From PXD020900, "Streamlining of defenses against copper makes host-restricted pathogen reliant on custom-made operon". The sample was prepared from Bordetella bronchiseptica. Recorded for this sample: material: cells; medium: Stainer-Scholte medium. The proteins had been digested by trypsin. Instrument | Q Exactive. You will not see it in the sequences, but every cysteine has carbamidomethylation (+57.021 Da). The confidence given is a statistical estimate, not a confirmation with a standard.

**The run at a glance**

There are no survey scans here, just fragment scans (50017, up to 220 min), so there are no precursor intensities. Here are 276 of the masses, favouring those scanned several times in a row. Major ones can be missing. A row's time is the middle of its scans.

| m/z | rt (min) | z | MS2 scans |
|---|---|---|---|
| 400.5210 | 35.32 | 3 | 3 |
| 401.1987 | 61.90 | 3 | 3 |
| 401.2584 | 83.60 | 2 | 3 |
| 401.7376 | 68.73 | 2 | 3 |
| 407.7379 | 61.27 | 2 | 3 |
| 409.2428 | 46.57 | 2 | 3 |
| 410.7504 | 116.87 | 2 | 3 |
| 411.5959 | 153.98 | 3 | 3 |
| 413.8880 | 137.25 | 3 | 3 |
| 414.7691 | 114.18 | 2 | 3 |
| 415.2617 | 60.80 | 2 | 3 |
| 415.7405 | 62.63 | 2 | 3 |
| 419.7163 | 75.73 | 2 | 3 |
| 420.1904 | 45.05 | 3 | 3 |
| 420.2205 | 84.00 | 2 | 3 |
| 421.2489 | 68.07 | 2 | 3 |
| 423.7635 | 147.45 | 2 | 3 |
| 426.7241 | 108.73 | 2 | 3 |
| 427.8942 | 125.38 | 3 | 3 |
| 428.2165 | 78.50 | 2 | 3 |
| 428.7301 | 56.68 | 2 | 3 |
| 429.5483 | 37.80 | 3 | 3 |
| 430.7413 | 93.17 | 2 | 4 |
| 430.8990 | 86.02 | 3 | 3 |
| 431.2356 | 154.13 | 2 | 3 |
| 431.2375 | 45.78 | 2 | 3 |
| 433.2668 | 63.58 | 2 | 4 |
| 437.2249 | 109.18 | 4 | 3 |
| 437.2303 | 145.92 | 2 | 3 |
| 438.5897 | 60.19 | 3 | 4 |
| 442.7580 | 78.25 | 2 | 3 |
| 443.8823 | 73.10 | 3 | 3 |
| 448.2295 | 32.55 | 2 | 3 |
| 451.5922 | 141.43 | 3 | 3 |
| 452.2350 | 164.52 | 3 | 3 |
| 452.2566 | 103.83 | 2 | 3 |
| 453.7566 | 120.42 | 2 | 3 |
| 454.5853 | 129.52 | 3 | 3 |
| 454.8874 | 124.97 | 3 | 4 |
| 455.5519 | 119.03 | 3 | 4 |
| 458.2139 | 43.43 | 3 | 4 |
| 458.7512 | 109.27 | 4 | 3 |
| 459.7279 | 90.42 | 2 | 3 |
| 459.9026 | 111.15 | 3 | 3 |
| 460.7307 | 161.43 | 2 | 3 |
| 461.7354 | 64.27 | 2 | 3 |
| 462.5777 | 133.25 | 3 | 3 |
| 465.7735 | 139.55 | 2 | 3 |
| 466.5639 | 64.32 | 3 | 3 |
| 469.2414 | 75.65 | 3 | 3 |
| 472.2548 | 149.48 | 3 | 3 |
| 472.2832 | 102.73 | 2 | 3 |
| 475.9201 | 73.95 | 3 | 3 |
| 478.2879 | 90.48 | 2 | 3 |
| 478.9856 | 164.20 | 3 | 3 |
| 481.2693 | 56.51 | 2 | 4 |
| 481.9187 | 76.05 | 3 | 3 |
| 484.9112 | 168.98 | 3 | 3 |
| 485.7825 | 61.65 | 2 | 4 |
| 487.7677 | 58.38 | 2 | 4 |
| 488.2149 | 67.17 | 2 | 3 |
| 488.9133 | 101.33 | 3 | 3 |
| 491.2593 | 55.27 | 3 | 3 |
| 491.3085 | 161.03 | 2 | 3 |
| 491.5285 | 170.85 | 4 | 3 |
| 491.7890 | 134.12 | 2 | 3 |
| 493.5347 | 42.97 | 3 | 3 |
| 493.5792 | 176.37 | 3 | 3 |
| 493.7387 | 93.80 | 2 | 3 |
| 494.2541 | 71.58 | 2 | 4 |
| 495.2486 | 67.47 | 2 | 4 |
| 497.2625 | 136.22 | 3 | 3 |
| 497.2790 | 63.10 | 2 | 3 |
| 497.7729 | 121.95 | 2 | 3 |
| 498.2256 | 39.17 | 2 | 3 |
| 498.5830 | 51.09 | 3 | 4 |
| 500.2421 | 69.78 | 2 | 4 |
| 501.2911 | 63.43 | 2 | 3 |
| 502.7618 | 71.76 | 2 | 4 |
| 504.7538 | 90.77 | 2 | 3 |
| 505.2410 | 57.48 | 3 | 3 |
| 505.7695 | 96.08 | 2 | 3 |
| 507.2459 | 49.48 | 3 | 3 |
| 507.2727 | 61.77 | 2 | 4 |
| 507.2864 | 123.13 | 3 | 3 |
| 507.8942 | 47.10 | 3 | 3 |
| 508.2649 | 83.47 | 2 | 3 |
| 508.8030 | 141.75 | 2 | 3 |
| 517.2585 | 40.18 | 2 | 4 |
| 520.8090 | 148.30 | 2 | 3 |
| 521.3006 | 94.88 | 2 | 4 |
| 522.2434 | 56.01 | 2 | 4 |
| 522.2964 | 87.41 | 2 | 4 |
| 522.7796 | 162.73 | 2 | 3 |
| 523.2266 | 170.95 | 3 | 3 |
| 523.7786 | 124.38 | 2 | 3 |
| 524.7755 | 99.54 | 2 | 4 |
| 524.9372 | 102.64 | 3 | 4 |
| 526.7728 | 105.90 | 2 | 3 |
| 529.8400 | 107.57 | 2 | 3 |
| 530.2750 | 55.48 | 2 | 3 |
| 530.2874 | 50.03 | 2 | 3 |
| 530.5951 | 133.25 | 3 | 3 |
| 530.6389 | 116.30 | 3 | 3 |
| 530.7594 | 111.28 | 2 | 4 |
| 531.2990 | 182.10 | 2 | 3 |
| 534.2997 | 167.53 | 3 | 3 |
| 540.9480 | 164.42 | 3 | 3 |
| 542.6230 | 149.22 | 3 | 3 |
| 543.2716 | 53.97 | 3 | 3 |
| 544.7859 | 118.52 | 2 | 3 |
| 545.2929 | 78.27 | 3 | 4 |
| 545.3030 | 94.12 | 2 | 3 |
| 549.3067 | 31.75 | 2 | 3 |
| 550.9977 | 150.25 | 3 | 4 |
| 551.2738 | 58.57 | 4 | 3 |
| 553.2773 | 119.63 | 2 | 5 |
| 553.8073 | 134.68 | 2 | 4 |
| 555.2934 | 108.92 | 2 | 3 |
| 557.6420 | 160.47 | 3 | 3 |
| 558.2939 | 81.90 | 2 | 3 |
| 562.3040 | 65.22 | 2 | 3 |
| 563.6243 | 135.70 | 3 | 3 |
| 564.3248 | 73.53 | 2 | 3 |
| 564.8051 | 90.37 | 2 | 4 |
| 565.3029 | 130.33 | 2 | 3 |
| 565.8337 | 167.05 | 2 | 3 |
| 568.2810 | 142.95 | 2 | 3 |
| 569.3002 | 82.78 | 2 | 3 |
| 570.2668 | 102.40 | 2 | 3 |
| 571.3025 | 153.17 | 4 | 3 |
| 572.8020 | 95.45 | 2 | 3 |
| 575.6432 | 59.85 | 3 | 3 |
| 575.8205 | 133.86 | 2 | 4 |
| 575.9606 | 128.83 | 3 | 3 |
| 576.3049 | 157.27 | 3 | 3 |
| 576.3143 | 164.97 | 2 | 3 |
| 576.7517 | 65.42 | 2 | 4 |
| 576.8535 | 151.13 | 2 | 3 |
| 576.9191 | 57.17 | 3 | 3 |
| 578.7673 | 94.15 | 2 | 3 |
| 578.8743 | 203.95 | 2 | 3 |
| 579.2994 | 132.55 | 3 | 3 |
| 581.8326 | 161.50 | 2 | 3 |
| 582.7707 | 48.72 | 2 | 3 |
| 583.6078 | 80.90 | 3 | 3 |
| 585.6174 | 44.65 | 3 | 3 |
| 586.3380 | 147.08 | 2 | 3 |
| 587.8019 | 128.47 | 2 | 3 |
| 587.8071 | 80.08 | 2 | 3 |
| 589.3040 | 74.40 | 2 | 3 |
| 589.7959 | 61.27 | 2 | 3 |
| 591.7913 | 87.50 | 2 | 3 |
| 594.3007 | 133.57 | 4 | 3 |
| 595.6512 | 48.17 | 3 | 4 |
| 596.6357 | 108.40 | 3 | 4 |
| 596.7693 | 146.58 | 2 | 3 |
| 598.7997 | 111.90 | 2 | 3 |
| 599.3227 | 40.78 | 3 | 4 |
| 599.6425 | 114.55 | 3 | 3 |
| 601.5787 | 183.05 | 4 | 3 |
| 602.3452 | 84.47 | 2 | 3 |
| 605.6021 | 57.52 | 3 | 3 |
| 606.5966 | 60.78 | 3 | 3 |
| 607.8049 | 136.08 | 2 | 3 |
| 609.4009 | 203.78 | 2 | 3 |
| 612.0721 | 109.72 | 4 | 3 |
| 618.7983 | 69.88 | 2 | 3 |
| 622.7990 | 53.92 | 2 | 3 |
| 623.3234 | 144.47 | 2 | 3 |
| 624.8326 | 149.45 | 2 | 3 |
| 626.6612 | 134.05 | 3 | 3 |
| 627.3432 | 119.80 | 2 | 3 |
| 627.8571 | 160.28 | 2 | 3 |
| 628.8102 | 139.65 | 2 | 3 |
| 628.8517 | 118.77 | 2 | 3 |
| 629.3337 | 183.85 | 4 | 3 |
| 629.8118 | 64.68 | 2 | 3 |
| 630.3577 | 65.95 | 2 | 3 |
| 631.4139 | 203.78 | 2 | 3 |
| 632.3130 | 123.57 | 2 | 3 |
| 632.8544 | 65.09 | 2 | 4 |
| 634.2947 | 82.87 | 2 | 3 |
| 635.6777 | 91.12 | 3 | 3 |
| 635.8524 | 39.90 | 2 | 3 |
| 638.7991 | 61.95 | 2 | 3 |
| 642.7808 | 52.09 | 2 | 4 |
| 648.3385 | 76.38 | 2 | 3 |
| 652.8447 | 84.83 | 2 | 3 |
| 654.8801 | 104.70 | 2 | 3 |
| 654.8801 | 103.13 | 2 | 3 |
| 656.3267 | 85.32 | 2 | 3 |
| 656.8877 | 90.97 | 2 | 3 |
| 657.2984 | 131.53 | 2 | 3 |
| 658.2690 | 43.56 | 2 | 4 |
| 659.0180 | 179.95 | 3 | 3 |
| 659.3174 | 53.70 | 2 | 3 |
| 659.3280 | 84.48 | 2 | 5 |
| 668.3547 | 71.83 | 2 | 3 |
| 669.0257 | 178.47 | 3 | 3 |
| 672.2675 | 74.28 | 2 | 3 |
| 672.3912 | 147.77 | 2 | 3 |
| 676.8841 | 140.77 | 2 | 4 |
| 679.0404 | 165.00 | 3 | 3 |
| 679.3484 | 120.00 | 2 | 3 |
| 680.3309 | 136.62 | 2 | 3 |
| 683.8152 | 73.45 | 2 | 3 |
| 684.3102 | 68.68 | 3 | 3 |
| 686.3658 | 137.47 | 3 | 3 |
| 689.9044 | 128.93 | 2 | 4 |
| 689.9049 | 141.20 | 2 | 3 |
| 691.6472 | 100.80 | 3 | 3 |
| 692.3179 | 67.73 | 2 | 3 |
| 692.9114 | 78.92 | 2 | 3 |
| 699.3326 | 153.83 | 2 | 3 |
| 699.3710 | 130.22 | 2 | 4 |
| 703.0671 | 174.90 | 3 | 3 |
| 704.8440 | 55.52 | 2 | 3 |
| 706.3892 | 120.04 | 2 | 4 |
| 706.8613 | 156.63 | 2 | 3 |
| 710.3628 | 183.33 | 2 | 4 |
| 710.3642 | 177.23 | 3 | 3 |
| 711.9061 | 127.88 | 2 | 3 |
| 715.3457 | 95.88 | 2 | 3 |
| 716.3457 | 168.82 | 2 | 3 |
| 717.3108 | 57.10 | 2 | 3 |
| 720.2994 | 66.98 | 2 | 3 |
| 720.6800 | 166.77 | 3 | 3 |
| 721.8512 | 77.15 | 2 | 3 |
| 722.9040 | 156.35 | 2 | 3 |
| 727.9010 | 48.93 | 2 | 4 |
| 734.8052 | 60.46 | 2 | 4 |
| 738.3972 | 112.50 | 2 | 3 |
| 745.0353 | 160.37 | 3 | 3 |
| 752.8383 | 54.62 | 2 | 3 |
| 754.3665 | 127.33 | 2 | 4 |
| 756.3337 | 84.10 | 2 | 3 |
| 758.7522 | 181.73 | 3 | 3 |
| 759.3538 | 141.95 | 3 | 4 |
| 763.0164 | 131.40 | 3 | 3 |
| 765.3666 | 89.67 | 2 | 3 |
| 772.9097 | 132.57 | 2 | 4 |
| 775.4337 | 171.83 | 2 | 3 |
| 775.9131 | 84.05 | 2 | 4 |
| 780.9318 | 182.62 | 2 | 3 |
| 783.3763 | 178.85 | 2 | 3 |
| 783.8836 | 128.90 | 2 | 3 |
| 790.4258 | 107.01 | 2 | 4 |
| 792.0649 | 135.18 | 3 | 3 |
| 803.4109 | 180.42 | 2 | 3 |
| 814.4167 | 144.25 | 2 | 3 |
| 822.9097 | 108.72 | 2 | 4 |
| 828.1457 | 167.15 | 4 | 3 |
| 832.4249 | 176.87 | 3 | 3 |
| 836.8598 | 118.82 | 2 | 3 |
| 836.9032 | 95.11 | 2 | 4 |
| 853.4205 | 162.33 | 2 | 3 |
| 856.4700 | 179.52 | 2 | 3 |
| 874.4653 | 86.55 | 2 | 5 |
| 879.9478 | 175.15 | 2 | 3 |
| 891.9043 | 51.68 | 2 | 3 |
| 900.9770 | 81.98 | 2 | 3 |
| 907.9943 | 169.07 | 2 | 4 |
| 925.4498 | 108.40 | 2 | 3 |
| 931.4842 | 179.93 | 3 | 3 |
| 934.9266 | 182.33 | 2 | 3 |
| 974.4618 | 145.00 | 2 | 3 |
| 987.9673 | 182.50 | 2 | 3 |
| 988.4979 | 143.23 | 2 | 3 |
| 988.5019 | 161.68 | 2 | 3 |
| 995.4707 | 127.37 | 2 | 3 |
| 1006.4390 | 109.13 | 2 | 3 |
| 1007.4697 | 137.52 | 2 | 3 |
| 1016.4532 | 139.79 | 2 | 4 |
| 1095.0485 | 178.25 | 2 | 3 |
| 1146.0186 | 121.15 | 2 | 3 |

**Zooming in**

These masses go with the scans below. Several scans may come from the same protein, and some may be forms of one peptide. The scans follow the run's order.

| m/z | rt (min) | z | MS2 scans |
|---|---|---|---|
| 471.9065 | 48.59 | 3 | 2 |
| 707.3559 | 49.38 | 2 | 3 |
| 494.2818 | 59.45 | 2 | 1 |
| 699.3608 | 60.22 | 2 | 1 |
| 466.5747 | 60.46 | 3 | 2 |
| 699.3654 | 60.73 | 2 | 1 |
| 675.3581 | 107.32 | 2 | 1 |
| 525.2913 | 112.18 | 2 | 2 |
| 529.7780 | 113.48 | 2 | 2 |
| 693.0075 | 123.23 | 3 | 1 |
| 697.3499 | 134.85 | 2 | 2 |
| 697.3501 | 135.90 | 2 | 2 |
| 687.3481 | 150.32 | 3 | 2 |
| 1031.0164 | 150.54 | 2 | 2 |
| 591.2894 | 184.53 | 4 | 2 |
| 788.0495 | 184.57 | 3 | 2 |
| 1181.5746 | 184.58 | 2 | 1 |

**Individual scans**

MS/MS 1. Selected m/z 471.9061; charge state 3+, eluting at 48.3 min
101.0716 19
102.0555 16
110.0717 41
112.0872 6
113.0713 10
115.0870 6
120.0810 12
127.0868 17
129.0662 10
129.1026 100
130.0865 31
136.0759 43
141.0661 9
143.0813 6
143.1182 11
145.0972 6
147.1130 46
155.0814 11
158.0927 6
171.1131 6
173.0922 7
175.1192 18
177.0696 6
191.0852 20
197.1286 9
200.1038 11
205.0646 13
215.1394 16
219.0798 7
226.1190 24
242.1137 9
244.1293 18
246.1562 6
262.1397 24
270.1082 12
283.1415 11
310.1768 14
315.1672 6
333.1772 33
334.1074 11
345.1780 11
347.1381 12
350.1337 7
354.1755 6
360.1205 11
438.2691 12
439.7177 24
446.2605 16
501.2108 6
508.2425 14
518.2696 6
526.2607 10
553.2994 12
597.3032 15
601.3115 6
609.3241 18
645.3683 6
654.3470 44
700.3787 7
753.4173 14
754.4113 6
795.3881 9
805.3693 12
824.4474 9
Labelled peaks:
y1 +K: 147.1130
y2 +Y: 310.1768
y3 +K: 438.2691
y4 +D: 553.2994
y5 +T: 654.3470
y6 +V: 753.4173
y7 +A: 824.4474
b2 +M[Oxidation]A: 219.0798
b3 +Q: 347.1381
y1-H2O: 129.1026
y1-NH3: 130.0865
b2-CH4SO: 155.0814
b3-CH4SO: 283.1415
b4-CH4SO: 354.1755
b5-H2O: 501.2108
b6-CH4SO: 526.2607
b7-CH4SO: 597.3032
a2: 191.0852
int(ATA-H2O): 226.1190
int(ATA): 244.1293
int(ATAA): 315.1672
int(TDK): 345.1780
int(TDKY): 508.2425
imm. Q: 101.0716
imm. Y: 136.0759
Ranking:
#1 M[Oxidation]AQATAAVTDKYK - 99%
Protein: TRAP transporter solute receptor, DctP family (L490_1293, A0ABR4R806)

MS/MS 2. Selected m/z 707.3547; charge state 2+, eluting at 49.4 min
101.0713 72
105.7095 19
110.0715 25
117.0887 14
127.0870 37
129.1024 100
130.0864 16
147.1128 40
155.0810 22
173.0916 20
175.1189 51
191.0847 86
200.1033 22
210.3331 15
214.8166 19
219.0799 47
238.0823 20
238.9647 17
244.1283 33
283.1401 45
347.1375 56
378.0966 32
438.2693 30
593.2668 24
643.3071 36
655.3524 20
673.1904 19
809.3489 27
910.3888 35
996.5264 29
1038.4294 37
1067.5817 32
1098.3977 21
Same neutral mass as scan 1, in a different charge state. Shared peaks include scan 1's b2, b3, y1 and y3.
Labelled peaks:
y1 +K: 147.1128
y3 +KY: 438.2693
y9: 996.5264
y10 +A: 1067.5817
b2 +M[Oxidation]A: 219.0799
b3 +Q: 347.1375
y1-H2O: 129.1024
y1-NH3: 130.0864
b2-CH4SO: 155.0810
b3-CH4SO: 283.1401
a2: 191.0847
int(ATA): 244.1283
imm. Q: 101.0713
Ranking:
#1 M[Oxidation]AQATAAVTDKYK - 90%
Protein: TRAP transporter solute receptor, DctP family (L490_1293, A0ABR4R806)
Probable second peptide in the scan: M[Oxidation]DDQTSEASMER/2 at m/z 708.27, with y1 175.1189, b3 378.0966, y5 593.2668, y7 809.3489, y8 910.3888

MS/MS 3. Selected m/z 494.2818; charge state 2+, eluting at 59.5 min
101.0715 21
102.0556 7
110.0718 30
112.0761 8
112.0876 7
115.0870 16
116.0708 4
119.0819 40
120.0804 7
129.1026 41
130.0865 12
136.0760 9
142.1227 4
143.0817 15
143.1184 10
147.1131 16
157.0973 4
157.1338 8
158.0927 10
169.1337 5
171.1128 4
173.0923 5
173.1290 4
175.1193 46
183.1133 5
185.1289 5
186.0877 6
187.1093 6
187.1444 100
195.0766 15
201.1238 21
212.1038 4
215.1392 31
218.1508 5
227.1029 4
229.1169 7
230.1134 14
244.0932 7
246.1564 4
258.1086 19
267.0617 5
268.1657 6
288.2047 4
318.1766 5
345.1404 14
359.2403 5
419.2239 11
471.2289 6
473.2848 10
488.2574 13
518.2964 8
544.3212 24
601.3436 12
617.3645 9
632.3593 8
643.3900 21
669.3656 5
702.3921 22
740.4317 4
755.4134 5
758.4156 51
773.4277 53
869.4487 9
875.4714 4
Labelled peaks:
y1 +R: 175.1193
y2 +A: 246.1564
y4 +NQ: 488.2574
y5 +I: 601.3436
y6 +T: 702.3921
y7 +A: 773.4277
b2 +TL: 215.1392
y1-NH3: 158.0927
y4-NH3: 471.2289
y7-H2O: 755.4134
b3-H2O: 268.1657
a2: 187.1444
imm. Q: 101.0715
imm. R-NH3: 112.0876
Ranking:
#1 TLATINQAR - 99%
Protein: TRAP transporter solute receptor, DctP family (L490_1293, A0ABR4R806)
Probable second peptide in the scan: TQDVANAIR/2 at m/z 494.27, with b2 230.1134, y2 288.2047, b3 345.1404, y3 359.2403, y4 473.2848, y5 544.3212, y6 643.3900, y7 758.4156

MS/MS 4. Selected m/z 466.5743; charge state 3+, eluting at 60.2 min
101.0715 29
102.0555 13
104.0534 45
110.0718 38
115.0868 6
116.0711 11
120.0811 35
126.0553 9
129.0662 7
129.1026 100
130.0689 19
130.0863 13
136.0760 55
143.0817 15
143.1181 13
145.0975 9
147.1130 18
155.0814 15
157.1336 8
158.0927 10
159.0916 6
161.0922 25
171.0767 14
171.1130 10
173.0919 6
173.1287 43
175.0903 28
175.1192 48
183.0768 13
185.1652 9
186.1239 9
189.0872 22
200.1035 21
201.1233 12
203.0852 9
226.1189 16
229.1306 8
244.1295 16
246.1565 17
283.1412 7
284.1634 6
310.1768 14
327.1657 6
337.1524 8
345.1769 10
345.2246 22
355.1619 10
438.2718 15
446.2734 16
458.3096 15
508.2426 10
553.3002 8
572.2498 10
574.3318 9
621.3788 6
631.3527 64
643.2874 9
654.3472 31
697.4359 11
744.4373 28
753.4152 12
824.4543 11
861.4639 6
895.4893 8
Against scan 2, the neutral mass is about 15.99 Da lighter. Recurring here: that scan's y1 and y3. Shifted by that mass: scan 2's b2 to 203.0852.
Labelled peaks:
y1 +K: 147.1130
y2 +Y: 310.1768
y3 +K: 438.2718
y4 +D: 553.3002
y5 +T: 654.3472
y6 +V: 753.4152
y7 +A: 824.4543
y8 +A: 895.4893
b2 +MA: 203.0852
y1-H2O: 129.1026
y1-NH3: 130.0863
a2: 175.0903
int(ATA-H2O): 226.1189
int(ATA): 244.1295
int(TDK-H2O): 327.1657
int(TDK): 345.1769
int(TDKY): 508.2426
imm. Q: 101.0715
imm. M: 104.0534
imm. Y: 136.0760
Ranking:
#1 MAQATAAVTDKYK - 99%
Protein: TRAP transporter solute receptor, DctP family (L490_1293, A0ABR4R806)

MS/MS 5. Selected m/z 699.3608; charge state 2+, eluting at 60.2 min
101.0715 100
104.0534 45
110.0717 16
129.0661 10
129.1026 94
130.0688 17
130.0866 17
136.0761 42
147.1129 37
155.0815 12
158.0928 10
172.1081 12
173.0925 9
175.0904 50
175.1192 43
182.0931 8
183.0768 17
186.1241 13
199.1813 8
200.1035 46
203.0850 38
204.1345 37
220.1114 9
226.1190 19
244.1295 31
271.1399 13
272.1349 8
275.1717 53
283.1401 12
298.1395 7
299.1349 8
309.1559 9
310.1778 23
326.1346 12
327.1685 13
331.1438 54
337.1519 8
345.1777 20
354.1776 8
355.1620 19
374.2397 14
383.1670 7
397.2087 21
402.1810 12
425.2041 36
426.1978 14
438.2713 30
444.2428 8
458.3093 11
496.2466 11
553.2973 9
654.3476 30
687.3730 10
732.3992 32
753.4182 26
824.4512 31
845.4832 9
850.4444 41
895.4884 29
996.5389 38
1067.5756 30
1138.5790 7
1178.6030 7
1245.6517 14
Same neutral mass as scan 4, at another charge and at about the same time. Shared peaks include that scan's y1, y2, y3, y4, y5, y6, y7 and y8.
Labelled peaks:
y1 +K: 147.1129
y2 +Y: 310.1778
y3 +K: 438.2713
y4 +D: 553.2973
y5 +T: 654.3476
y6 +V: 753.4182
y7 +A: 824.4512
y8 +A: 895.4884
y9 +T: 996.5389
y10 +A: 1067.5756
b2 +MA: 203.0850
b3 +Q: 331.1438
b4 +A: 402.1810
y1-H2O: 129.1026
y1-NH3: 130.0866
y11-NH3: 1178.6030
a2: 175.0904
int(ATA-H2O): 226.1190
int(ATA): 244.1295
int(AQA): 271.1399
int(TDK-H2O): 327.1685
int(TDK): 345.1777
int(VTDK): 444.2428
imm. Q: 101.0715
imm. M: 104.0534
imm. Y: 136.0761
Ranking:
#1 MAQATAAVTDKYK - 99%
Protein: TRAP transporter solute receptor, DctP family (L490_1293, A0ABR4R806)

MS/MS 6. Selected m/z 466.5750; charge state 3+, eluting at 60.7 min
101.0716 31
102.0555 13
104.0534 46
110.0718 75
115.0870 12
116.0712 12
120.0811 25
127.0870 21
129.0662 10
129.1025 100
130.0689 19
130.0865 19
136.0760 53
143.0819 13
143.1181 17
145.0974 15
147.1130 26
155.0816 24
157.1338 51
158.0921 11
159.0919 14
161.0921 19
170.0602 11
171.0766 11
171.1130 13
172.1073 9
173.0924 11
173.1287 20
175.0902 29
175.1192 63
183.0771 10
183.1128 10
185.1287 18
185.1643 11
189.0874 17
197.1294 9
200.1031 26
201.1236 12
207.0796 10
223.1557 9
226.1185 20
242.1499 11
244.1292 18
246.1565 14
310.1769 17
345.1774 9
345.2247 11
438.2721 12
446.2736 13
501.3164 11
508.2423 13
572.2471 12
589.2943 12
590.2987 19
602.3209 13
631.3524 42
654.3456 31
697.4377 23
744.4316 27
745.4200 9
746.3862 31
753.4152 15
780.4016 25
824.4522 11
Same precursor as scan 4. Recurring here: scan 4's y1, y2, y3, y5, y6 and y7.
Labelled peaks:
y1 +K: 147.1130
y2 +Y: 310.1769
y3 +K: 438.2721
y5 +TD: 654.3456
y6 +V: 753.4152
y7 +A: 824.4522
y1-H2O: 129.1025
y1-NH3: 130.0865
a2: 175.0902
imm. Q: 101.0716
imm. M: 104.0534
imm. Y: 136.0760
Ranking:
#1 MAQATAAVTDKYK - 99%
Protein: TRAP transporter solute receptor, DctP family (L490_1293, A0ABR4R806)

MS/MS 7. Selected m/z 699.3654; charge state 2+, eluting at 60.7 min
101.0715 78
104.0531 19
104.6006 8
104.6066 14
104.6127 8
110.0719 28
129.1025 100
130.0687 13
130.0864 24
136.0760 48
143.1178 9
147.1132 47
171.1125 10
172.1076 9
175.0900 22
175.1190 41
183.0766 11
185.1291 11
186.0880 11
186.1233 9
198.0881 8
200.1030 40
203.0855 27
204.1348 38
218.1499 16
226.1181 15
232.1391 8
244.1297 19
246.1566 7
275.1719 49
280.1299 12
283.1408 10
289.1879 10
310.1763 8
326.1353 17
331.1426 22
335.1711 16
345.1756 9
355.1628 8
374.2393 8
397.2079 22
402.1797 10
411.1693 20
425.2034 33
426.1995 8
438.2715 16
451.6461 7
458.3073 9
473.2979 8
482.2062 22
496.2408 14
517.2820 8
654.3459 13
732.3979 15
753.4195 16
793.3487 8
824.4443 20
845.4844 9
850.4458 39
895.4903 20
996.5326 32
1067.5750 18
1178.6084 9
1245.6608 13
The same precursor as scan 5. Shared peaks include that scan's y2, y3, y5, y6, y7, y8, y9 and y10.
Labelled peaks:
y1 +K: 147.1132
y2 +Y: 310.1763
y3 +K: 438.2715
y5 +TD: 654.3459
y6 +V: 753.4195
y7 +A: 824.4443
y8 +A: 895.4903
y9 +T: 996.5326
y10 +A: 1067.5750
b2 +MA: 203.0855
b3 +Q: 331.1426
b4 +A: 402.1797
y1-H2O: 129.1025
y1-NH3: 130.0864
y11-NH3: 1178.6084
a2: 175.0900
int(ATA-H2O): 226.1181
int(ATA): 244.1297
int(TDK): 345.1756
imm. Q: 101.0715
imm. M: 104.0531
imm. Y: 136.0760
Ranking:
#1 MAQATAAVTDKYK - 90%
Protein: TRAP transporter solute receptor, DctP family (L490_1293, A0ABR4R806)

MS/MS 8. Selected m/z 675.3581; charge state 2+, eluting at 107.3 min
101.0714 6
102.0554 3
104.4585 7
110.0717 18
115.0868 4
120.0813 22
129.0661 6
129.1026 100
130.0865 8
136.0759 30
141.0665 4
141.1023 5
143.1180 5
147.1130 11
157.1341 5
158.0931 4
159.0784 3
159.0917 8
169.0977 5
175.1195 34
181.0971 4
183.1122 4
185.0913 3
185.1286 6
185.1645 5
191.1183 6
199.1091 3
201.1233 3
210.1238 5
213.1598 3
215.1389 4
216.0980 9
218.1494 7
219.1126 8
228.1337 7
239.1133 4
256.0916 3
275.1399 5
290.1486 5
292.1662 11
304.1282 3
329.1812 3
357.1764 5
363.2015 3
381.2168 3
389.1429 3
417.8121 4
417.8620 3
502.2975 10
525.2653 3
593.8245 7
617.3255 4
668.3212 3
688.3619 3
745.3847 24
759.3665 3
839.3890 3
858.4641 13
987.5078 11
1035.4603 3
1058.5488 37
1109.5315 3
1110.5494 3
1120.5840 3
Labelled peaks:
y1 +R: 175.1195
y2 +D: 290.1486
y4 +LV: 502.2975
y5 +D: 617.3255
y6 +A: 688.3619
y7 +G: 745.3847
y8 +L: 858.4641
y9 +E: 987.5078
y10 +A: 1058.5488
y11 2+ +K: 593.8245
b2 +YK: 292.1662
b3 +A: 363.2015
y1-NH3: 158.0931
b2-NH3: 275.1399
int(KAE): 329.1812
int(LGAD): 357.1764
imm. E: 102.0554
imm. Y: 136.0759
Ranking:
#1 YKAELGADLVDR - 99%
Protein: TRAP transporter solute receptor, DctP family (L490_1293, A0ABR4R806)

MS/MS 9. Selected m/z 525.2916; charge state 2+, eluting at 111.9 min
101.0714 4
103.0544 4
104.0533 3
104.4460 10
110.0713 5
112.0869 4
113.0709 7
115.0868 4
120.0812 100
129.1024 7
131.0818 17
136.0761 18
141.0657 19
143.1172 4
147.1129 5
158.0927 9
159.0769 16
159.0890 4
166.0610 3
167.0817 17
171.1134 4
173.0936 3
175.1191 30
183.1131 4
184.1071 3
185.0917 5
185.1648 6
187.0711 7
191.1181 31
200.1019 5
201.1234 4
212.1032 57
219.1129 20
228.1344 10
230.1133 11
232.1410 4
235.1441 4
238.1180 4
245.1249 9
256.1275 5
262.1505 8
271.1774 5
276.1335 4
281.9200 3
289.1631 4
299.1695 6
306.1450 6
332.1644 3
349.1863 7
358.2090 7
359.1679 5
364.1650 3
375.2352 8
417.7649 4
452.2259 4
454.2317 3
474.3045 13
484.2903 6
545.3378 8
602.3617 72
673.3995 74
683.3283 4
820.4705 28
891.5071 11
Labelled peaks:
y1 +R: 175.1191
y2 +S: 262.1505
y3 +L: 375.2352
y4 +V: 474.3045
y5 +A: 545.3378
y6 +G: 602.3617
y7 +A: 673.3995
y8 +F: 820.4705
y9 +A: 891.5071
b2 +AS: 159.0769
b3 +A: 230.1133
y1-NH3: 158.0927
y2-NH3: 245.1249
y3-NH3: 358.2090
b2-H2O: 141.0657
b3-H2O: 212.1032
b4-H2O: 359.1679
a2: 131.0818
int(AV-CO): 143.1172
int(AV): 171.1134
int(LS-H2O): 183.1131
int(AF-CO): 191.1181
int(AGA): 200.1019
int(LS): 201.1234
int(AF): 219.1129
int(GAV): 228.1344
int(FAG): 276.1335
int(AGAV): 299.1695
int(SAF): 306.1450
imm. R-NH3: 112.0869
imm. F: 120.0812
Ranking:
#1 ASAFAGAVLSR - 99%
Protein: Periplasmic solute-binding protein (smoM, A0A0H3LLC8)

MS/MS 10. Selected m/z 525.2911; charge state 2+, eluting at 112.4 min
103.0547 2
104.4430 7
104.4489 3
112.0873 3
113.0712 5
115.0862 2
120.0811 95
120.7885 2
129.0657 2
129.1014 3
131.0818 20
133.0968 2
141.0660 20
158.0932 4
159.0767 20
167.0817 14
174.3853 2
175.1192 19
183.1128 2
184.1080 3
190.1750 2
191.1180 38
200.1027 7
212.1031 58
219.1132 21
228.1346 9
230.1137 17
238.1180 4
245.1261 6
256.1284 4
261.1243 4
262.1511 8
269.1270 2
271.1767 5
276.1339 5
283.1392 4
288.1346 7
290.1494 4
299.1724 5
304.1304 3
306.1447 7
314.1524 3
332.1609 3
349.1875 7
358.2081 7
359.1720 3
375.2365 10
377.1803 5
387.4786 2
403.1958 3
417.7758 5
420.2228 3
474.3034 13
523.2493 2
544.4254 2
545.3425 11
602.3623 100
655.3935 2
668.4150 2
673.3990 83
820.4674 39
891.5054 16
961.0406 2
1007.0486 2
Same precursor as scan 9. Recurring here: that scan's y2, y3, y4, y5, y6, y7, y8 and y9.
Labelled peaks:
y1 +R: 175.1192
y2 +S: 262.1511
y3 +L: 375.2365
y4 +V: 474.3034
y5 +A: 545.3425
y6 +G: 602.3623
y7 +A: 673.3990
y8 +F: 820.4674
y9 +A: 891.5054
b2 +AS: 159.0767
b3 +A: 230.1137
b4 +F: 377.1803
y1-NH3: 158.0932
y2-NH3: 245.1261
y3-NH3: 358.2081
y7-H2O: 655.3935
b2-H2O: 141.0660
b3-H2O: 212.1031
b4-H2O: 359.1720
a2: 131.0818
a4: 349.1875
int(AG): 129.0657
int(AF-CO): 191.1180
int(AGA): 200.1027
int(AF): 219.1132
int(GAV): 228.1346
int(FAG): 276.1339
int(SAF-H2O): 288.1346
int(AFA): 290.1494
int(AGAV): 299.1724
int(SAF): 306.1447
imm. R-NH3: 112.0873
imm. F: 120.0811
Ranking:
#1 ASAFAGAVLSR - 99%
Protein: Periplasmic solute-binding protein (smoM, A0A0H3LLC8)

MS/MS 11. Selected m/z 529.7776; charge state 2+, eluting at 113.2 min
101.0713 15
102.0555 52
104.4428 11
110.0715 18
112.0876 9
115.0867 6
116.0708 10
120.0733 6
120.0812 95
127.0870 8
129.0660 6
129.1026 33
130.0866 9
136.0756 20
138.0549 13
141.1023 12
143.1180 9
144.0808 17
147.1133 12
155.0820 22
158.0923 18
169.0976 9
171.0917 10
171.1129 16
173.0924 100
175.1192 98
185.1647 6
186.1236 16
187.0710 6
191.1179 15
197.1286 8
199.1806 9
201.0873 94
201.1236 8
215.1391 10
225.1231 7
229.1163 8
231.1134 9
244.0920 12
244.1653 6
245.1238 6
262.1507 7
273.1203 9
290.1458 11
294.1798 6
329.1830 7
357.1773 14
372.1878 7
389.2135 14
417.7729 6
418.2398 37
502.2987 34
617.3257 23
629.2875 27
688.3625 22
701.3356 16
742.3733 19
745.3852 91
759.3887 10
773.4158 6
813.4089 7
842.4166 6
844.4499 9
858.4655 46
Against scan 8, this peptide measures about 291.16 Da lighter. Shared peaks include scan 8's y1, y2, y4, y5, y6, y7 and y8.
Labelled peaks:
y1 +R: 175.1192
y2 +D: 290.1458
y3 +V: 389.2135
y4 +L: 502.2987
y5 +D: 617.3257
y6 +A: 688.3625
y7 +G: 745.3852
y8 +L: 858.4655
b2 +AE: 201.0873
y1-NH3: 158.0923
y2-NH3: 273.1203
y3-NH3: 372.1878
a2: 173.0924
int(GA-CO): 101.0713
int(GA): 129.0660
int(LG-CO): 143.1180
int(LG): 171.1129
int(AD): 187.0710
int(DL-CO): 201.1236
int(DL): 229.1163
int(GAD): 244.0920
int(LGAD): 357.1773
imm. E: 102.0555
imm. R-NH3: 112.0876
Ranking:
#1 AELGADLVDR - 99%
Protein: TRAP transporter solute receptor, DctP family (L490_1293, A0ABR4R806)

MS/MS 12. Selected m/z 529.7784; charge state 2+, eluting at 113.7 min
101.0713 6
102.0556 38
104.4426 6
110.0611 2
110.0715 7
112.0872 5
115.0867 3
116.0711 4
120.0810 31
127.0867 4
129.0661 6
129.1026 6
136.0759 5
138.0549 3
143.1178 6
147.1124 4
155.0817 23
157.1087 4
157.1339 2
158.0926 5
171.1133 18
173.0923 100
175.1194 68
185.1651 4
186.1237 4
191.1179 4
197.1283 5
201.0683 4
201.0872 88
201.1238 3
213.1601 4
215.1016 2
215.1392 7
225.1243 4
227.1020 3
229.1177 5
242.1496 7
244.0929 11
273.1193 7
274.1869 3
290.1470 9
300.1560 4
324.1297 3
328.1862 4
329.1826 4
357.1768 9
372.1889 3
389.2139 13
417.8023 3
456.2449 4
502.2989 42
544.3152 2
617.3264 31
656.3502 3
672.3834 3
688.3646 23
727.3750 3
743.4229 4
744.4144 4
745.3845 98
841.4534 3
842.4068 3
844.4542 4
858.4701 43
The same precursor as scan 11. The peaks in common include that scan's y1, y2, y3, y4, y5, y6, y7 and y8.
Labelled peaks:
y1 +R: 175.1194
y2 +D: 290.1470
y3 +V: 389.2139
y4 +L: 502.2989
y5 +D: 617.3264
y6 +A: 688.3646
y7 +G: 745.3845
y8 +L: 858.4701
b2 +AE: 201.0872
y1-H2O: 157.1087
y1-NH3: 158.0926
y2-NH3: 273.1193
y3-NH3: 372.1889
y7-H2O: 727.3750
a2: 173.0923
int(GA-CO): 101.0713
int(GA): 129.0661
int(LG-CO): 143.1178
int(LG): 171.1133
int(LV-CO): 185.1651
int(DL-CO): 201.1238
int(LV): 213.1601
int(VD): 215.1016
int(DL): 229.1177
int(LGA): 242.1496
int(GAD): 244.0929
int(ELG): 300.1560
int(DLV): 328.1862
int(LGAD): 357.1768
imm. E: 102.0556
imm. R-NH3: 112.0872
Ranking:
#1 AELGADLVDR - 99%
Protein: TRAP transporter solute receptor, DctP family (L490_1293, A0ABR4R806)

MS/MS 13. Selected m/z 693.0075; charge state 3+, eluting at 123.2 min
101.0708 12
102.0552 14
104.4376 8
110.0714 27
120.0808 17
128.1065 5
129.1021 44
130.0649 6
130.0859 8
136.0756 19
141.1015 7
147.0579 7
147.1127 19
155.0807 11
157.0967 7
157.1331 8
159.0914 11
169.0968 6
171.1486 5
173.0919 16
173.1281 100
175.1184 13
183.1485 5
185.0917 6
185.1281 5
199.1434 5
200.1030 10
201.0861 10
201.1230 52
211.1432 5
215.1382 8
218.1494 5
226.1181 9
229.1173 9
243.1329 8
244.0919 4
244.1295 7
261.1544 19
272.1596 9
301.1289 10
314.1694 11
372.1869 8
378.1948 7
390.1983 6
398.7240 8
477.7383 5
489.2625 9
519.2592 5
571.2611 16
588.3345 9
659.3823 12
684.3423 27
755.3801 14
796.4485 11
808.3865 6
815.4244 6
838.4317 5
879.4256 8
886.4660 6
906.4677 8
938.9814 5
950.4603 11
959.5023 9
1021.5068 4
Labelled peaks:
y1 +K: 147.1127
y2 +A: 218.1494
y7: 808.3865
y8 +A: 879.4256
y9 +A: 950.4603
b2 +HY: 301.1289
b5 +QAA: 571.2611
b6 +L: 684.3423
b7 +A: 755.3801
b7 2+: 378.1948
b9 2+ +QA: 477.7383
y1-H2O: 129.1021
y1-NH3: 130.0859
y2-NH3: 201.1230
y8-CH4SO: 815.4244
y9-CH4SO: 886.4660
b10-H2O 2+: 519.2592
int(ATA-H2O): 226.1181
int(ATA): 244.1295
int(AQAT): 372.1869
imm. Q: 101.0708
imm. H: 110.0714
imm. Y: 136.0756
Ranking:
#1 HYQAALAQATAAATNDM[Oxidation]IAK via the M+1 peak - 85%
#2 HYQAALAQ[Deamidated]ATAAATNDM[Oxidation]IAK - 10%
Protein: Periplasmic solute-binding protein (smoM, A0A0H3LLC8)

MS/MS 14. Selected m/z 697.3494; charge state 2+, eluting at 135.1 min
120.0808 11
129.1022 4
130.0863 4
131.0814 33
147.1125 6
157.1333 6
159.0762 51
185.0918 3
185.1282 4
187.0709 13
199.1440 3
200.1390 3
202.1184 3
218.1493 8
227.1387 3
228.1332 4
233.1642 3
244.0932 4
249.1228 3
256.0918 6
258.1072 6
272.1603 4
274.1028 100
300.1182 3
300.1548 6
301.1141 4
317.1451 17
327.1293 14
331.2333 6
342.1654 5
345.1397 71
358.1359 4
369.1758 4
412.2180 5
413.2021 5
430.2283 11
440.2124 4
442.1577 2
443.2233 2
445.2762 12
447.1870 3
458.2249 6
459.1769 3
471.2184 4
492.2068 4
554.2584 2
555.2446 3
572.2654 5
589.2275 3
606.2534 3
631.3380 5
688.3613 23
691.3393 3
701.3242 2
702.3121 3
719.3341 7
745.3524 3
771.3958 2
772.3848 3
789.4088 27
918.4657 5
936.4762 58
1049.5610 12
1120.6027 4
Labelled peaks:
y1 +K: 147.1125
y2 +A: 218.1493
y3 +L: 331.2333
y4 +N: 445.2762
y6 +GE: 631.3380
y7 +G: 688.3613
y8 +T: 789.4088
y9 +F: 936.4762
y10 +I: 1049.5610
y11 +A: 1120.6027
b2 +SA: 159.0762
b3 +D: 274.1028
b4 +A: 345.1397
b5 +I: 458.2249
y1-H2O: 129.1022
y1-NH3: 130.0863
y2-H2O: 200.1390
y8-H2O: 771.3958
y8-NH3: 772.3848
y9-H2O: 918.4657
b3-H2O: 256.0918
b4-H2O: 327.1293
b5-H2O: 440.2124
b8-H2O: 745.3524
a2: 131.0814
a4: 317.1451
a5: 430.2283
int(AI-CO): 157.1333
int(AI): 185.1282
int(AD): 187.0709
int(NL): 228.1332
int(EN): 244.0932
int(FT): 249.1228
int(ADA): 258.1072
int(DAI): 300.1548
int(GEN): 301.1141
int(GGEN): 358.1359
imm. F: 120.0808
Ranking:
#1 SADAIFTGGENLAK - 99%
Protein: Periplasmic solute-binding protein (smoM, A0A0H3LLC8)

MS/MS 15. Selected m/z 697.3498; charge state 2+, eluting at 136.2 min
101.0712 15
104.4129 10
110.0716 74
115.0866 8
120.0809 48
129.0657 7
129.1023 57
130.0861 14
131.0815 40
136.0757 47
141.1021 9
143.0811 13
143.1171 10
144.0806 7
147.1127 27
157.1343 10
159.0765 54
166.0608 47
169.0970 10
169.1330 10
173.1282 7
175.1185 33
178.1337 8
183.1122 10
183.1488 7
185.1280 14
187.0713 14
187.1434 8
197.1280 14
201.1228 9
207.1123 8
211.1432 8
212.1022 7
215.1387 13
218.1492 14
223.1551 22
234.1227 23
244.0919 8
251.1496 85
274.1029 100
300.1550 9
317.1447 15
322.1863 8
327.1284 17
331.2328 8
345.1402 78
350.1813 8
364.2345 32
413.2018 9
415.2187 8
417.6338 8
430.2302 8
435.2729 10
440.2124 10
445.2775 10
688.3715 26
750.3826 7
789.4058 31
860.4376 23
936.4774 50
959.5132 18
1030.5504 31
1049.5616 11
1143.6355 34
The same precursor as scan 14. The peaks in common include scan 14's b4, y1, y2, y3, y4, y8, y9 and y10.
Labelled peaks:
y1 +K: 147.1127
y2 +A: 218.1492
y3 +L: 331.2328
y4 +N: 445.2775
y8: 789.4058
y9 +F: 936.4774
y10 +I: 1049.5616
b2 +SA: 159.0765
b3 +D: 274.1029
b4 +A: 345.1402
y1-H2O: 129.1023
y1-NH3: 130.0861
y2-NH3: 201.1228
b4-H2O: 327.1284
b5-H2O: 440.2124
a2: 131.0815
a4: 317.1447
int(GGE): 244.0919
int(DAI): 300.1550
imm. F: 120.0809
Ranking:
#1 SADAIFTGGENLAK - 99%
Protein: Periplasmic solute-binding protein (smoM, A0A0H3LLC8)
Probable second peptide in the scan: IHLAVGDTVLAER/2 at m/z 697.39, with y1 175.1185, b2 251.1496, b3 364.2345, b4 435.2729, y9 959.5132, y10 1030.5504, y11 1143.6355

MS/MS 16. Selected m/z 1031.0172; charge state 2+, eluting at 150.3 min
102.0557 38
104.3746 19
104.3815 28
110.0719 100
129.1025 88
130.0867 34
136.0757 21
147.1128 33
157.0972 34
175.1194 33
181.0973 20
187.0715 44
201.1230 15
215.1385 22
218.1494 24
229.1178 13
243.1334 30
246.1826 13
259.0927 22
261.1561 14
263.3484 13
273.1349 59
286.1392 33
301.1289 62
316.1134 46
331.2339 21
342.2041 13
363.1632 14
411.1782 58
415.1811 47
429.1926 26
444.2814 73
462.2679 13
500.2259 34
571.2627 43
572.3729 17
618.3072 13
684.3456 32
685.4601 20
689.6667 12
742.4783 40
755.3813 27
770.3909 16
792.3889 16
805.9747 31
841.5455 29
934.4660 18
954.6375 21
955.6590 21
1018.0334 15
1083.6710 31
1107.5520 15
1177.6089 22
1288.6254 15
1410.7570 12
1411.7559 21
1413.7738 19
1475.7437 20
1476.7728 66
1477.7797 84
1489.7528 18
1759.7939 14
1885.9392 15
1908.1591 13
Labelled peaks:
y1 +K: 147.1128
y2 +A: 218.1494
y3 +I: 331.2339
y4 +M: 462.2679
y7 +TND: 792.3889
y9 +AA: 934.4660
y15: 1489.7528
b2 +HY: 301.1289
b3 +Q: 429.1926
b4 +A: 500.2259
b5 +A: 571.2627
b6 +L: 684.3456
b7 +A: 755.3813
y1-H2O: 129.1025
y1-NH3: 130.0867
y2-NH3: 201.1230
y13-NH3: 1288.6254
b3-H2O: 411.1782
a2: 273.1349
int(YQA): 363.1632
imm. H: 110.0719
imm. Y: 136.0757
Ranking:
#1 HYQAALAQATAAATNDMIAK via the M+1 peak - 99%
Protein: Periplasmic solute-binding protein (smoM, A0A0H3LLC8)

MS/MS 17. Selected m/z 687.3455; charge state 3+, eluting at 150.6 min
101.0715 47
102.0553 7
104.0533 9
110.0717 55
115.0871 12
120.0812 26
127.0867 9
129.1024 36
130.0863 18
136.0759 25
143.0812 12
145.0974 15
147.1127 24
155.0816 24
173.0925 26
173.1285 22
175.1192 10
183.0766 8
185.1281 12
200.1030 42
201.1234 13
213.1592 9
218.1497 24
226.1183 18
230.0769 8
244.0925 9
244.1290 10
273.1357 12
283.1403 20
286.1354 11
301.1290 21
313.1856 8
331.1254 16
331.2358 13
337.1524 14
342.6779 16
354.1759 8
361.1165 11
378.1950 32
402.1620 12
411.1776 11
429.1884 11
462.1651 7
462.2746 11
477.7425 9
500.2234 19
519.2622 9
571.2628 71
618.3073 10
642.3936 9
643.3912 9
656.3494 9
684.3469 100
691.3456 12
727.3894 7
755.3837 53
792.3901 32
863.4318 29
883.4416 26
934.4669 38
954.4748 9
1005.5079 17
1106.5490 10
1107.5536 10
Labelled peaks:
y1 +K: 147.1127
y2 +A: 218.1497
y3 +I: 331.2358
y4 +M: 462.2746
y6 +ND: 691.3456
y7 +T: 792.3901
y8 +A: 863.4318
y9 +A: 934.4669
y10 +A: 1005.5079
y11 +T: 1106.5490
b2 +HY: 301.1290
b3 +Q: 429.1884
b4 +A: 500.2234
b5 +A: 571.2628
b5 2+: 286.1354
b6 +L: 684.3469
b6 2+: 342.6779
b7 +A: 755.3837
b7 2+: 378.1950
b8 +Q: 883.4416
b9 +A: 954.4748
b9 2+: 477.7425
y1-H2O: 129.1024
y1-NH3: 130.0863
y2-NH3: 201.1234
b3-H2O: 411.1776
b10-H2O 2+: 519.2622
a2: 273.1357
a6: 656.3494
a7: 727.3894
int(AA-CO): 115.0871
int(AA): 143.0812
int(AT-CO): 145.0974
int(AT-H2O): 155.0816
int(AT): 173.0925
int(AL): 185.1281
int(QA): 200.1030
int(ATA-H2O): 226.1183
int(ND): 230.0769
int(ATA): 244.1290
int(LAQ): 313.1856
int(TND): 331.1254
int(NDM): 361.1165
int(ATND): 402.1620
int(TNDM): 462.1651
imm. Q: 101.0715
imm. M: 104.0533
imm. H: 110.0717
imm. Y: 136.0759
y11 13C: 1107.5536
Ranking:
#1 HYQAALAQATAAATNDMIAK - 99%
Protein: Periplasmic solute-binding protein (smoM, A0A0H3LLC8)

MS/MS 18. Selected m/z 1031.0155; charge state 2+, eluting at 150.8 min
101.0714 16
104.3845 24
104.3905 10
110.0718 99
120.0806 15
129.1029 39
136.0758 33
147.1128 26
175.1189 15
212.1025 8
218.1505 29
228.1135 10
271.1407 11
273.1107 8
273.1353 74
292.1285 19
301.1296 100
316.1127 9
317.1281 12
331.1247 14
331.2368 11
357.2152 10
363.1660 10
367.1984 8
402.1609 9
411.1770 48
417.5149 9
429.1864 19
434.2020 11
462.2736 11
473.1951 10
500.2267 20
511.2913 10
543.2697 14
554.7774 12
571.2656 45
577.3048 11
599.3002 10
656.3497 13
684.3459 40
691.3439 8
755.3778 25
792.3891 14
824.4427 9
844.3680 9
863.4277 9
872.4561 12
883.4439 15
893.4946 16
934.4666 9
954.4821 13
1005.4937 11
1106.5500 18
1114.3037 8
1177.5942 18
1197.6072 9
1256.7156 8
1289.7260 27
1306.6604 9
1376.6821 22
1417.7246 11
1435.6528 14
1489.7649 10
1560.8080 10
Labelled peaks:
y1 +K: 147.1128
y2 +A: 218.1505
y3 +I: 331.2368
y4 +M: 462.2736
y5 +D: 577.3048
y6 +N: 691.3439
y7 +T: 792.3891
y8 +A: 863.4277
y9 +A: 934.4666
y10 +A: 1005.4937
y11 +T: 1106.5500
y12 +A: 1177.5942
y14 +AQ: 1376.6821
y15 +L: 1489.7649
y16 +A: 1560.8080
b2 +HY: 301.1296
b3 +Q: 429.1864
b4 +A: 500.2267
b5 +A: 571.2656
b6 +L: 684.3459
b7 +A: 755.3778
b8 +Q: 883.4439
b9 +A: 954.4821
b12 +TAA: 1197.6072
b12 2+: 599.3002
y1-H2O: 129.1029
b3-H2O: 411.1770
b11-H2O 2+: 554.7774
a2: 273.1353
a5: 543.2697
a6: 656.3497
int(QAA): 271.1407
int(YQ): 292.1285
int(TND): 331.1247
int(YQA): 363.1660
int(ATND): 402.1609
int(YQAA): 434.2020
imm. Q: 101.0714
imm. H: 110.0718
imm. Y: 136.0758
Ranking:
#1 HYQAALAQATAAATNDMIAK via the M+1 peak - 99%
Protein: Periplasmic solute-binding protein (smoM, A0A0H3LLC8)

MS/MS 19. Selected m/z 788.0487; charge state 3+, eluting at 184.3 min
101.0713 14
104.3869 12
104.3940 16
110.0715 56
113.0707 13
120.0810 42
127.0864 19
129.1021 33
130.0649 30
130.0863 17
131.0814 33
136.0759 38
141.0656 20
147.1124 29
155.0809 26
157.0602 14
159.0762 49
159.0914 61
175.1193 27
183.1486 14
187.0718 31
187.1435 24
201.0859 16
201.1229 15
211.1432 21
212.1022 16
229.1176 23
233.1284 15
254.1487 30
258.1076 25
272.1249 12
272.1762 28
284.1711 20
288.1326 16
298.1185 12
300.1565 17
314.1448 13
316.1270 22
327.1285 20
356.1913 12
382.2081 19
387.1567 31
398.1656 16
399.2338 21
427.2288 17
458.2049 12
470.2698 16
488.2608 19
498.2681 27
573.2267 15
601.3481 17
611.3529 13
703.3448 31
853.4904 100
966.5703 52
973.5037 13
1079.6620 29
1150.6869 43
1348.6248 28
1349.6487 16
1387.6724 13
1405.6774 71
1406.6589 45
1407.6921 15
Labelled peaks:
y1 +K: 147.1124
y2 +H: 284.1711
y4 +GF: 488.2608
y5 +L: 601.3481
y8 +DEK: 973.5037
y12: 1405.6774
y12 2+: 703.3448
b2 +GT: 159.0762
y1-H2O: 129.1021
y1-NH3: 130.0863
y12-H2O: 1387.6724
b2-H2O: 141.0656
b3-H2O: 254.1487
a2: 131.0814
int(DAA): 258.1076
int(AAE): 272.1249
int(IDA): 300.1565
int(AAEW): 458.2049
imm. H: 110.0715
imm. F: 120.0810
imm. Y: 136.0759
imm. W: 159.0914
Ranking:
#1 GTIDAAEWIGPYDDEKLGFHK - 90%
Protein: Periplasmic solute-binding protein (smoM, A0A0H3LLC8)

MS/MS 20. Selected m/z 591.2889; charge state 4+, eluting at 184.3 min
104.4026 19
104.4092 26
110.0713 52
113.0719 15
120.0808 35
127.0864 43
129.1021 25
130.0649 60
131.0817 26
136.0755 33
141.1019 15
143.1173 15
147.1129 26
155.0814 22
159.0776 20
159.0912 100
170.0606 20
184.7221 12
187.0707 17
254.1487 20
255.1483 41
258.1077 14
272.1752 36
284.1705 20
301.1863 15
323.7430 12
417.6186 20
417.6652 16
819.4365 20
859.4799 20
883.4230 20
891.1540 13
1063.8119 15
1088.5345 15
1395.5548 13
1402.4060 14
The same neutral mass as scan 19, at another charge and at about the same time. Recurring here: that scan's b2, y1 and y2.
Labelled peaks:
y1 +K: 147.1129
y2 +H: 284.1705
y9: 1088.5345
b2 +GT: 159.0776
y1-H2O: 129.1021
b3-H2O: 254.1487
a2: 131.0817
int(DAA): 258.1077
imm. H: 110.0713
imm. F: 120.0808
imm. Y: 136.0755
imm. W: 159.0912
Ranking:
#1 GTIDAAEWIGPYDDEKLGFHK - 60%
Protein: Periplasmic solute-binding protein (smoM, A0A0H3LLC8), if the peptide is right

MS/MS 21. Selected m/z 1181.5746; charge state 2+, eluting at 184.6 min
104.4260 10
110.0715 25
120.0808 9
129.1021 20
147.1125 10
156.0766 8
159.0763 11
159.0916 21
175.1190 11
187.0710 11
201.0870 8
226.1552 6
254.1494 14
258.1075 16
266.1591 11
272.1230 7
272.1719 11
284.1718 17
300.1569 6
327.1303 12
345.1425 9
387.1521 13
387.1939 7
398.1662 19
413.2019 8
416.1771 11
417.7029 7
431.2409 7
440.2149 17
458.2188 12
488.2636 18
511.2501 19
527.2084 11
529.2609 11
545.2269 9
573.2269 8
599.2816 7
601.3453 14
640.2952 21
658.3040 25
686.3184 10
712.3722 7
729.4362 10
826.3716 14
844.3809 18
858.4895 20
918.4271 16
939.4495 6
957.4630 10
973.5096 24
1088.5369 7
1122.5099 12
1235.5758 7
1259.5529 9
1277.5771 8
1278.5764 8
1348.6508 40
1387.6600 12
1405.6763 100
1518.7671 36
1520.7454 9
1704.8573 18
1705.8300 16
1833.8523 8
The same neutral mass as scan 19, in a different charge state and at about the same time. Shared peaks include that scan's b2, y1, y2, y4, y5, y8 and y12.
Labelled peaks:
y1 +K: 147.1125
y2 +H: 284.1718
y3 +F: 431.2409
y4 +G: 488.2636
y5 +L: 601.3453
y6 +K: 729.4362
y7 +E: 858.4895
y8 +D: 973.5096
y9 +D: 1088.5369
y11 +PY: 1348.6508
y12 +G: 1405.6763
y13 +I: 1518.7671
y14 +W: 1704.8573
y15 +E: 1833.8523
b2 +GT: 159.0763
b4 +ID: 387.1939
b5 +A: 458.2188
b6 +A: 529.2609
b7 +E: 658.3040
b8 +W: 844.3809
b9 +I: 957.4630
y1-H2O: 129.1021
y2-H2O: 266.1591
y12-H2O: 1387.6600
b3-H2O: 254.1494
b5-H2O: 440.2149
b6-H2O: 511.2501
b7-H2O: 640.2952
b8-H2O: 826.3716
b9-H2O: 939.4495
int(DA): 187.0710
int(AE): 201.0870
int(DAA): 258.1075
int(AAE): 272.1230
int(IDA): 300.1569
int(DAAE): 387.1521
imm. H: 110.0715
imm. F: 120.0808
imm. W: 159.0916
Ranking:
#1 GTIDAAEWIGPYDDEKLGFHK - 99%
Protein: Periplasmic solute-binding protein (smoM, A0A0H3LLC8)

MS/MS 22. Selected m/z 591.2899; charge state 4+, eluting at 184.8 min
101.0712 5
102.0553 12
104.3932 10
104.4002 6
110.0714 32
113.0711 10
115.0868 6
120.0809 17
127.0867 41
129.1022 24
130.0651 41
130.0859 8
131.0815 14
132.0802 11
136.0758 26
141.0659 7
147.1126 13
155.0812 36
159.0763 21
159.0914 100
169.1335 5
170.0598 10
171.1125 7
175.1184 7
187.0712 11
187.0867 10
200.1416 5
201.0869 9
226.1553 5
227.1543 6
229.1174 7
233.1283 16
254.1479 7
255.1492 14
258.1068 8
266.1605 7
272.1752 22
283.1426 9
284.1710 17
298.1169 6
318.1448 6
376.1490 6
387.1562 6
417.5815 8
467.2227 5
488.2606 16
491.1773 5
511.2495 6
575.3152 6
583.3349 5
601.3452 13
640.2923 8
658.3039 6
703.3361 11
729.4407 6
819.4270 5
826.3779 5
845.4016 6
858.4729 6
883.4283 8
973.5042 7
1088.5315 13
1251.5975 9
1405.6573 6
Same neutral mass as scan 21, at another charge and at about the same time. Shared peaks include that scan's y2, y4, y5, y6, y7, y8, y9 and y12.
Labelled peaks:
y1 +K: 147.1126
y2 +H: 284.1710
y4 +GF: 488.2606
y5 +L: 601.3452
y6 +K: 729.4407
y7 +E: 858.4729
y8 +D: 973.5042
y9 +D: 1088.5315
y10 +Y: 1251.5975
y12 +GP: 1405.6573
y12 2+: 703.3361
b2 +GT: 159.0763
b7: 658.3039
y1-H2O: 129.1022
y1-NH3: 130.0859
y2-H2O: 266.1605
b2-H2O: 141.0659
b3-H2O: 254.1479
b6-H2O: 511.2495
b7-H2O: 640.2923
b8-H2O: 826.3779
a2: 131.0815
int(GP-CO): 127.0867
int(GP): 155.0812
int(IG): 171.1125
int(DA): 187.0712
int(AE): 201.0869
int(ID): 229.1174
int(DAA): 258.1068
int(GPY): 318.1448
int(PYD): 376.1490
int(PYDD): 491.1773
imm. E: 102.0553
imm. H: 110.0714
imm. F: 120.0809
imm. Y: 136.0758
imm. W: 159.0914
Ranking:
#1 GTIDAAEWIGPYDDEKLGFHK - 99%
Protein: Periplasmic solute-binding protein (smoM, A0A0H3LLC8)

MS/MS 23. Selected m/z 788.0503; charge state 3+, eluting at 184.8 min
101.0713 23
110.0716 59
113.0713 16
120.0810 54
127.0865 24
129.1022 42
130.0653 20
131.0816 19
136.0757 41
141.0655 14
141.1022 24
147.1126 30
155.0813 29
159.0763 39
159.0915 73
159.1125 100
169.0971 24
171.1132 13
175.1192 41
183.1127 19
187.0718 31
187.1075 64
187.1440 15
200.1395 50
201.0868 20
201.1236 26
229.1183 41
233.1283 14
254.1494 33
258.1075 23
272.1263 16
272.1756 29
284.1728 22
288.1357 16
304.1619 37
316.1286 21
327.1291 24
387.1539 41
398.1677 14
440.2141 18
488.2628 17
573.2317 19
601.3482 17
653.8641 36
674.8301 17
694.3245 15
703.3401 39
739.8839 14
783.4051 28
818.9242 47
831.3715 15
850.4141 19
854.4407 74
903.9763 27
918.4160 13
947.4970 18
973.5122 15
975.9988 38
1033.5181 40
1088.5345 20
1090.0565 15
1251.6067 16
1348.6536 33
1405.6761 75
The same neutral mass as scan 22, at another charge and at about the same time. The peaks in common include scan 22's y2, y4, y5, y8, y9, y10, y12 and y12 2+.
Labelled peaks:
y1 +K: 147.1126
y2 +H: 284.1728
y4 +GF: 488.2628
y5 +L: 601.3482
y8 +DEK: 973.5122
y9 +D: 1088.5345
y10 +Y: 1251.6067
y11 +P: 1348.6536
y11 2+: 674.8301
y12 +G: 1405.6761
y12 2+: 703.3401
b2 +GT: 159.0763
y1-H2O: 129.1022
b2-H2O: 141.0655
b3-H2O: 254.1494
b5-H2O: 440.2141
a2: 131.0816
int(DAA): 258.1075
int(AAE): 272.1263
int(DAAE): 387.1539
imm. H: 110.0716
imm. F: 120.0810
imm. Y: 136.0757
imm. W: 159.0915
Ranking:
#1 GTIDAAEWIGPYDDEKLGFHK - 99%
Protein: Periplasmic solute-binding protein (smoM, A0A0H3LLC8)

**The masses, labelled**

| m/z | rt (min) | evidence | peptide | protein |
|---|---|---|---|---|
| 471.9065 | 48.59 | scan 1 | M[Oxidation]AQATAAVTDKYK | TRAP transporter solute receptor, DctP family (A0ABR4R806) |
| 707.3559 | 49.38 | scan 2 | M[Oxidation]AQATAAVTDKYK | TRAP transporter solute receptor, DctP family (A0ABR4R806) |
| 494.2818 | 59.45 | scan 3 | TLATINQAR | TRAP transporter solute receptor, DctP family (A0ABR4R806) |
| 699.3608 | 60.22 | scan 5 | MAQATAAVTDKYK | TRAP transporter solute receptor, DctP family (A0ABR4R806) |
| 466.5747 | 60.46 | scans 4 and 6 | MAQATAAVTDKYK | TRAP transporter solute receptor, DctP family (A0ABR4R806) |
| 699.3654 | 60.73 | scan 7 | MAQATAAVTDKYK | TRAP transporter solute receptor, DctP family (A0ABR4R806) |
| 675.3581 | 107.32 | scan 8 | YKAELGADLVDR | TRAP transporter solute receptor, DctP family (A0ABR4R806) |
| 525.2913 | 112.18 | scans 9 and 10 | ASAFAGAVLSR | smoM |
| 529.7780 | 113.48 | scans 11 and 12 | AELGADLVDR | TRAP transporter solute receptor, DctP family (A0ABR4R806) |
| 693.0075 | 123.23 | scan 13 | HYQAALAQATAAATNDM[Oxidation]IAK via the M+1 peak | smoM |
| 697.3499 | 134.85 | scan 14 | SADAIFTGGENLAK | smoM |
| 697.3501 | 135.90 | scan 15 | SADAIFTGGENLAK | smoM |
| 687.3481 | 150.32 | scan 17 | HYQAALAQATAAATNDMIAK | smoM |
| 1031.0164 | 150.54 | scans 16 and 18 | HYQAALAQATAAATNDMIAK via the M+1 peak | smoM |
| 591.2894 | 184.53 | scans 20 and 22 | GTIDAAEWIGPYDDEKLGFHK | smoM |
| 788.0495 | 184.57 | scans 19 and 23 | GTIDAAEWIGPYDDEKLGFHK | smoM |
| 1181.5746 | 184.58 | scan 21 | GTIDAAEWIGPYDDEKLGFHK | smoM |

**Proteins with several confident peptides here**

- Scans 1, 2, 3, 4, 5, 6, 7, 8, 11 and 12: 4 peptides of TRAP transporter solute receptor, DctP family (L490_1293, A0ABR4R806). These scans cover residues 306-337 of its 338 residues.
- Scans 9, 10, 13, 14, 15, 16, 17, 18, 19, 21, 22 and 23: 4 peptides of Periplasmic solute-binding protein (smoM, A0A0H3LLC8). These scans cover residues 44-57, 179-189, 209-229 and 261-280 of its 364 residues. Scan 20 may belong here too.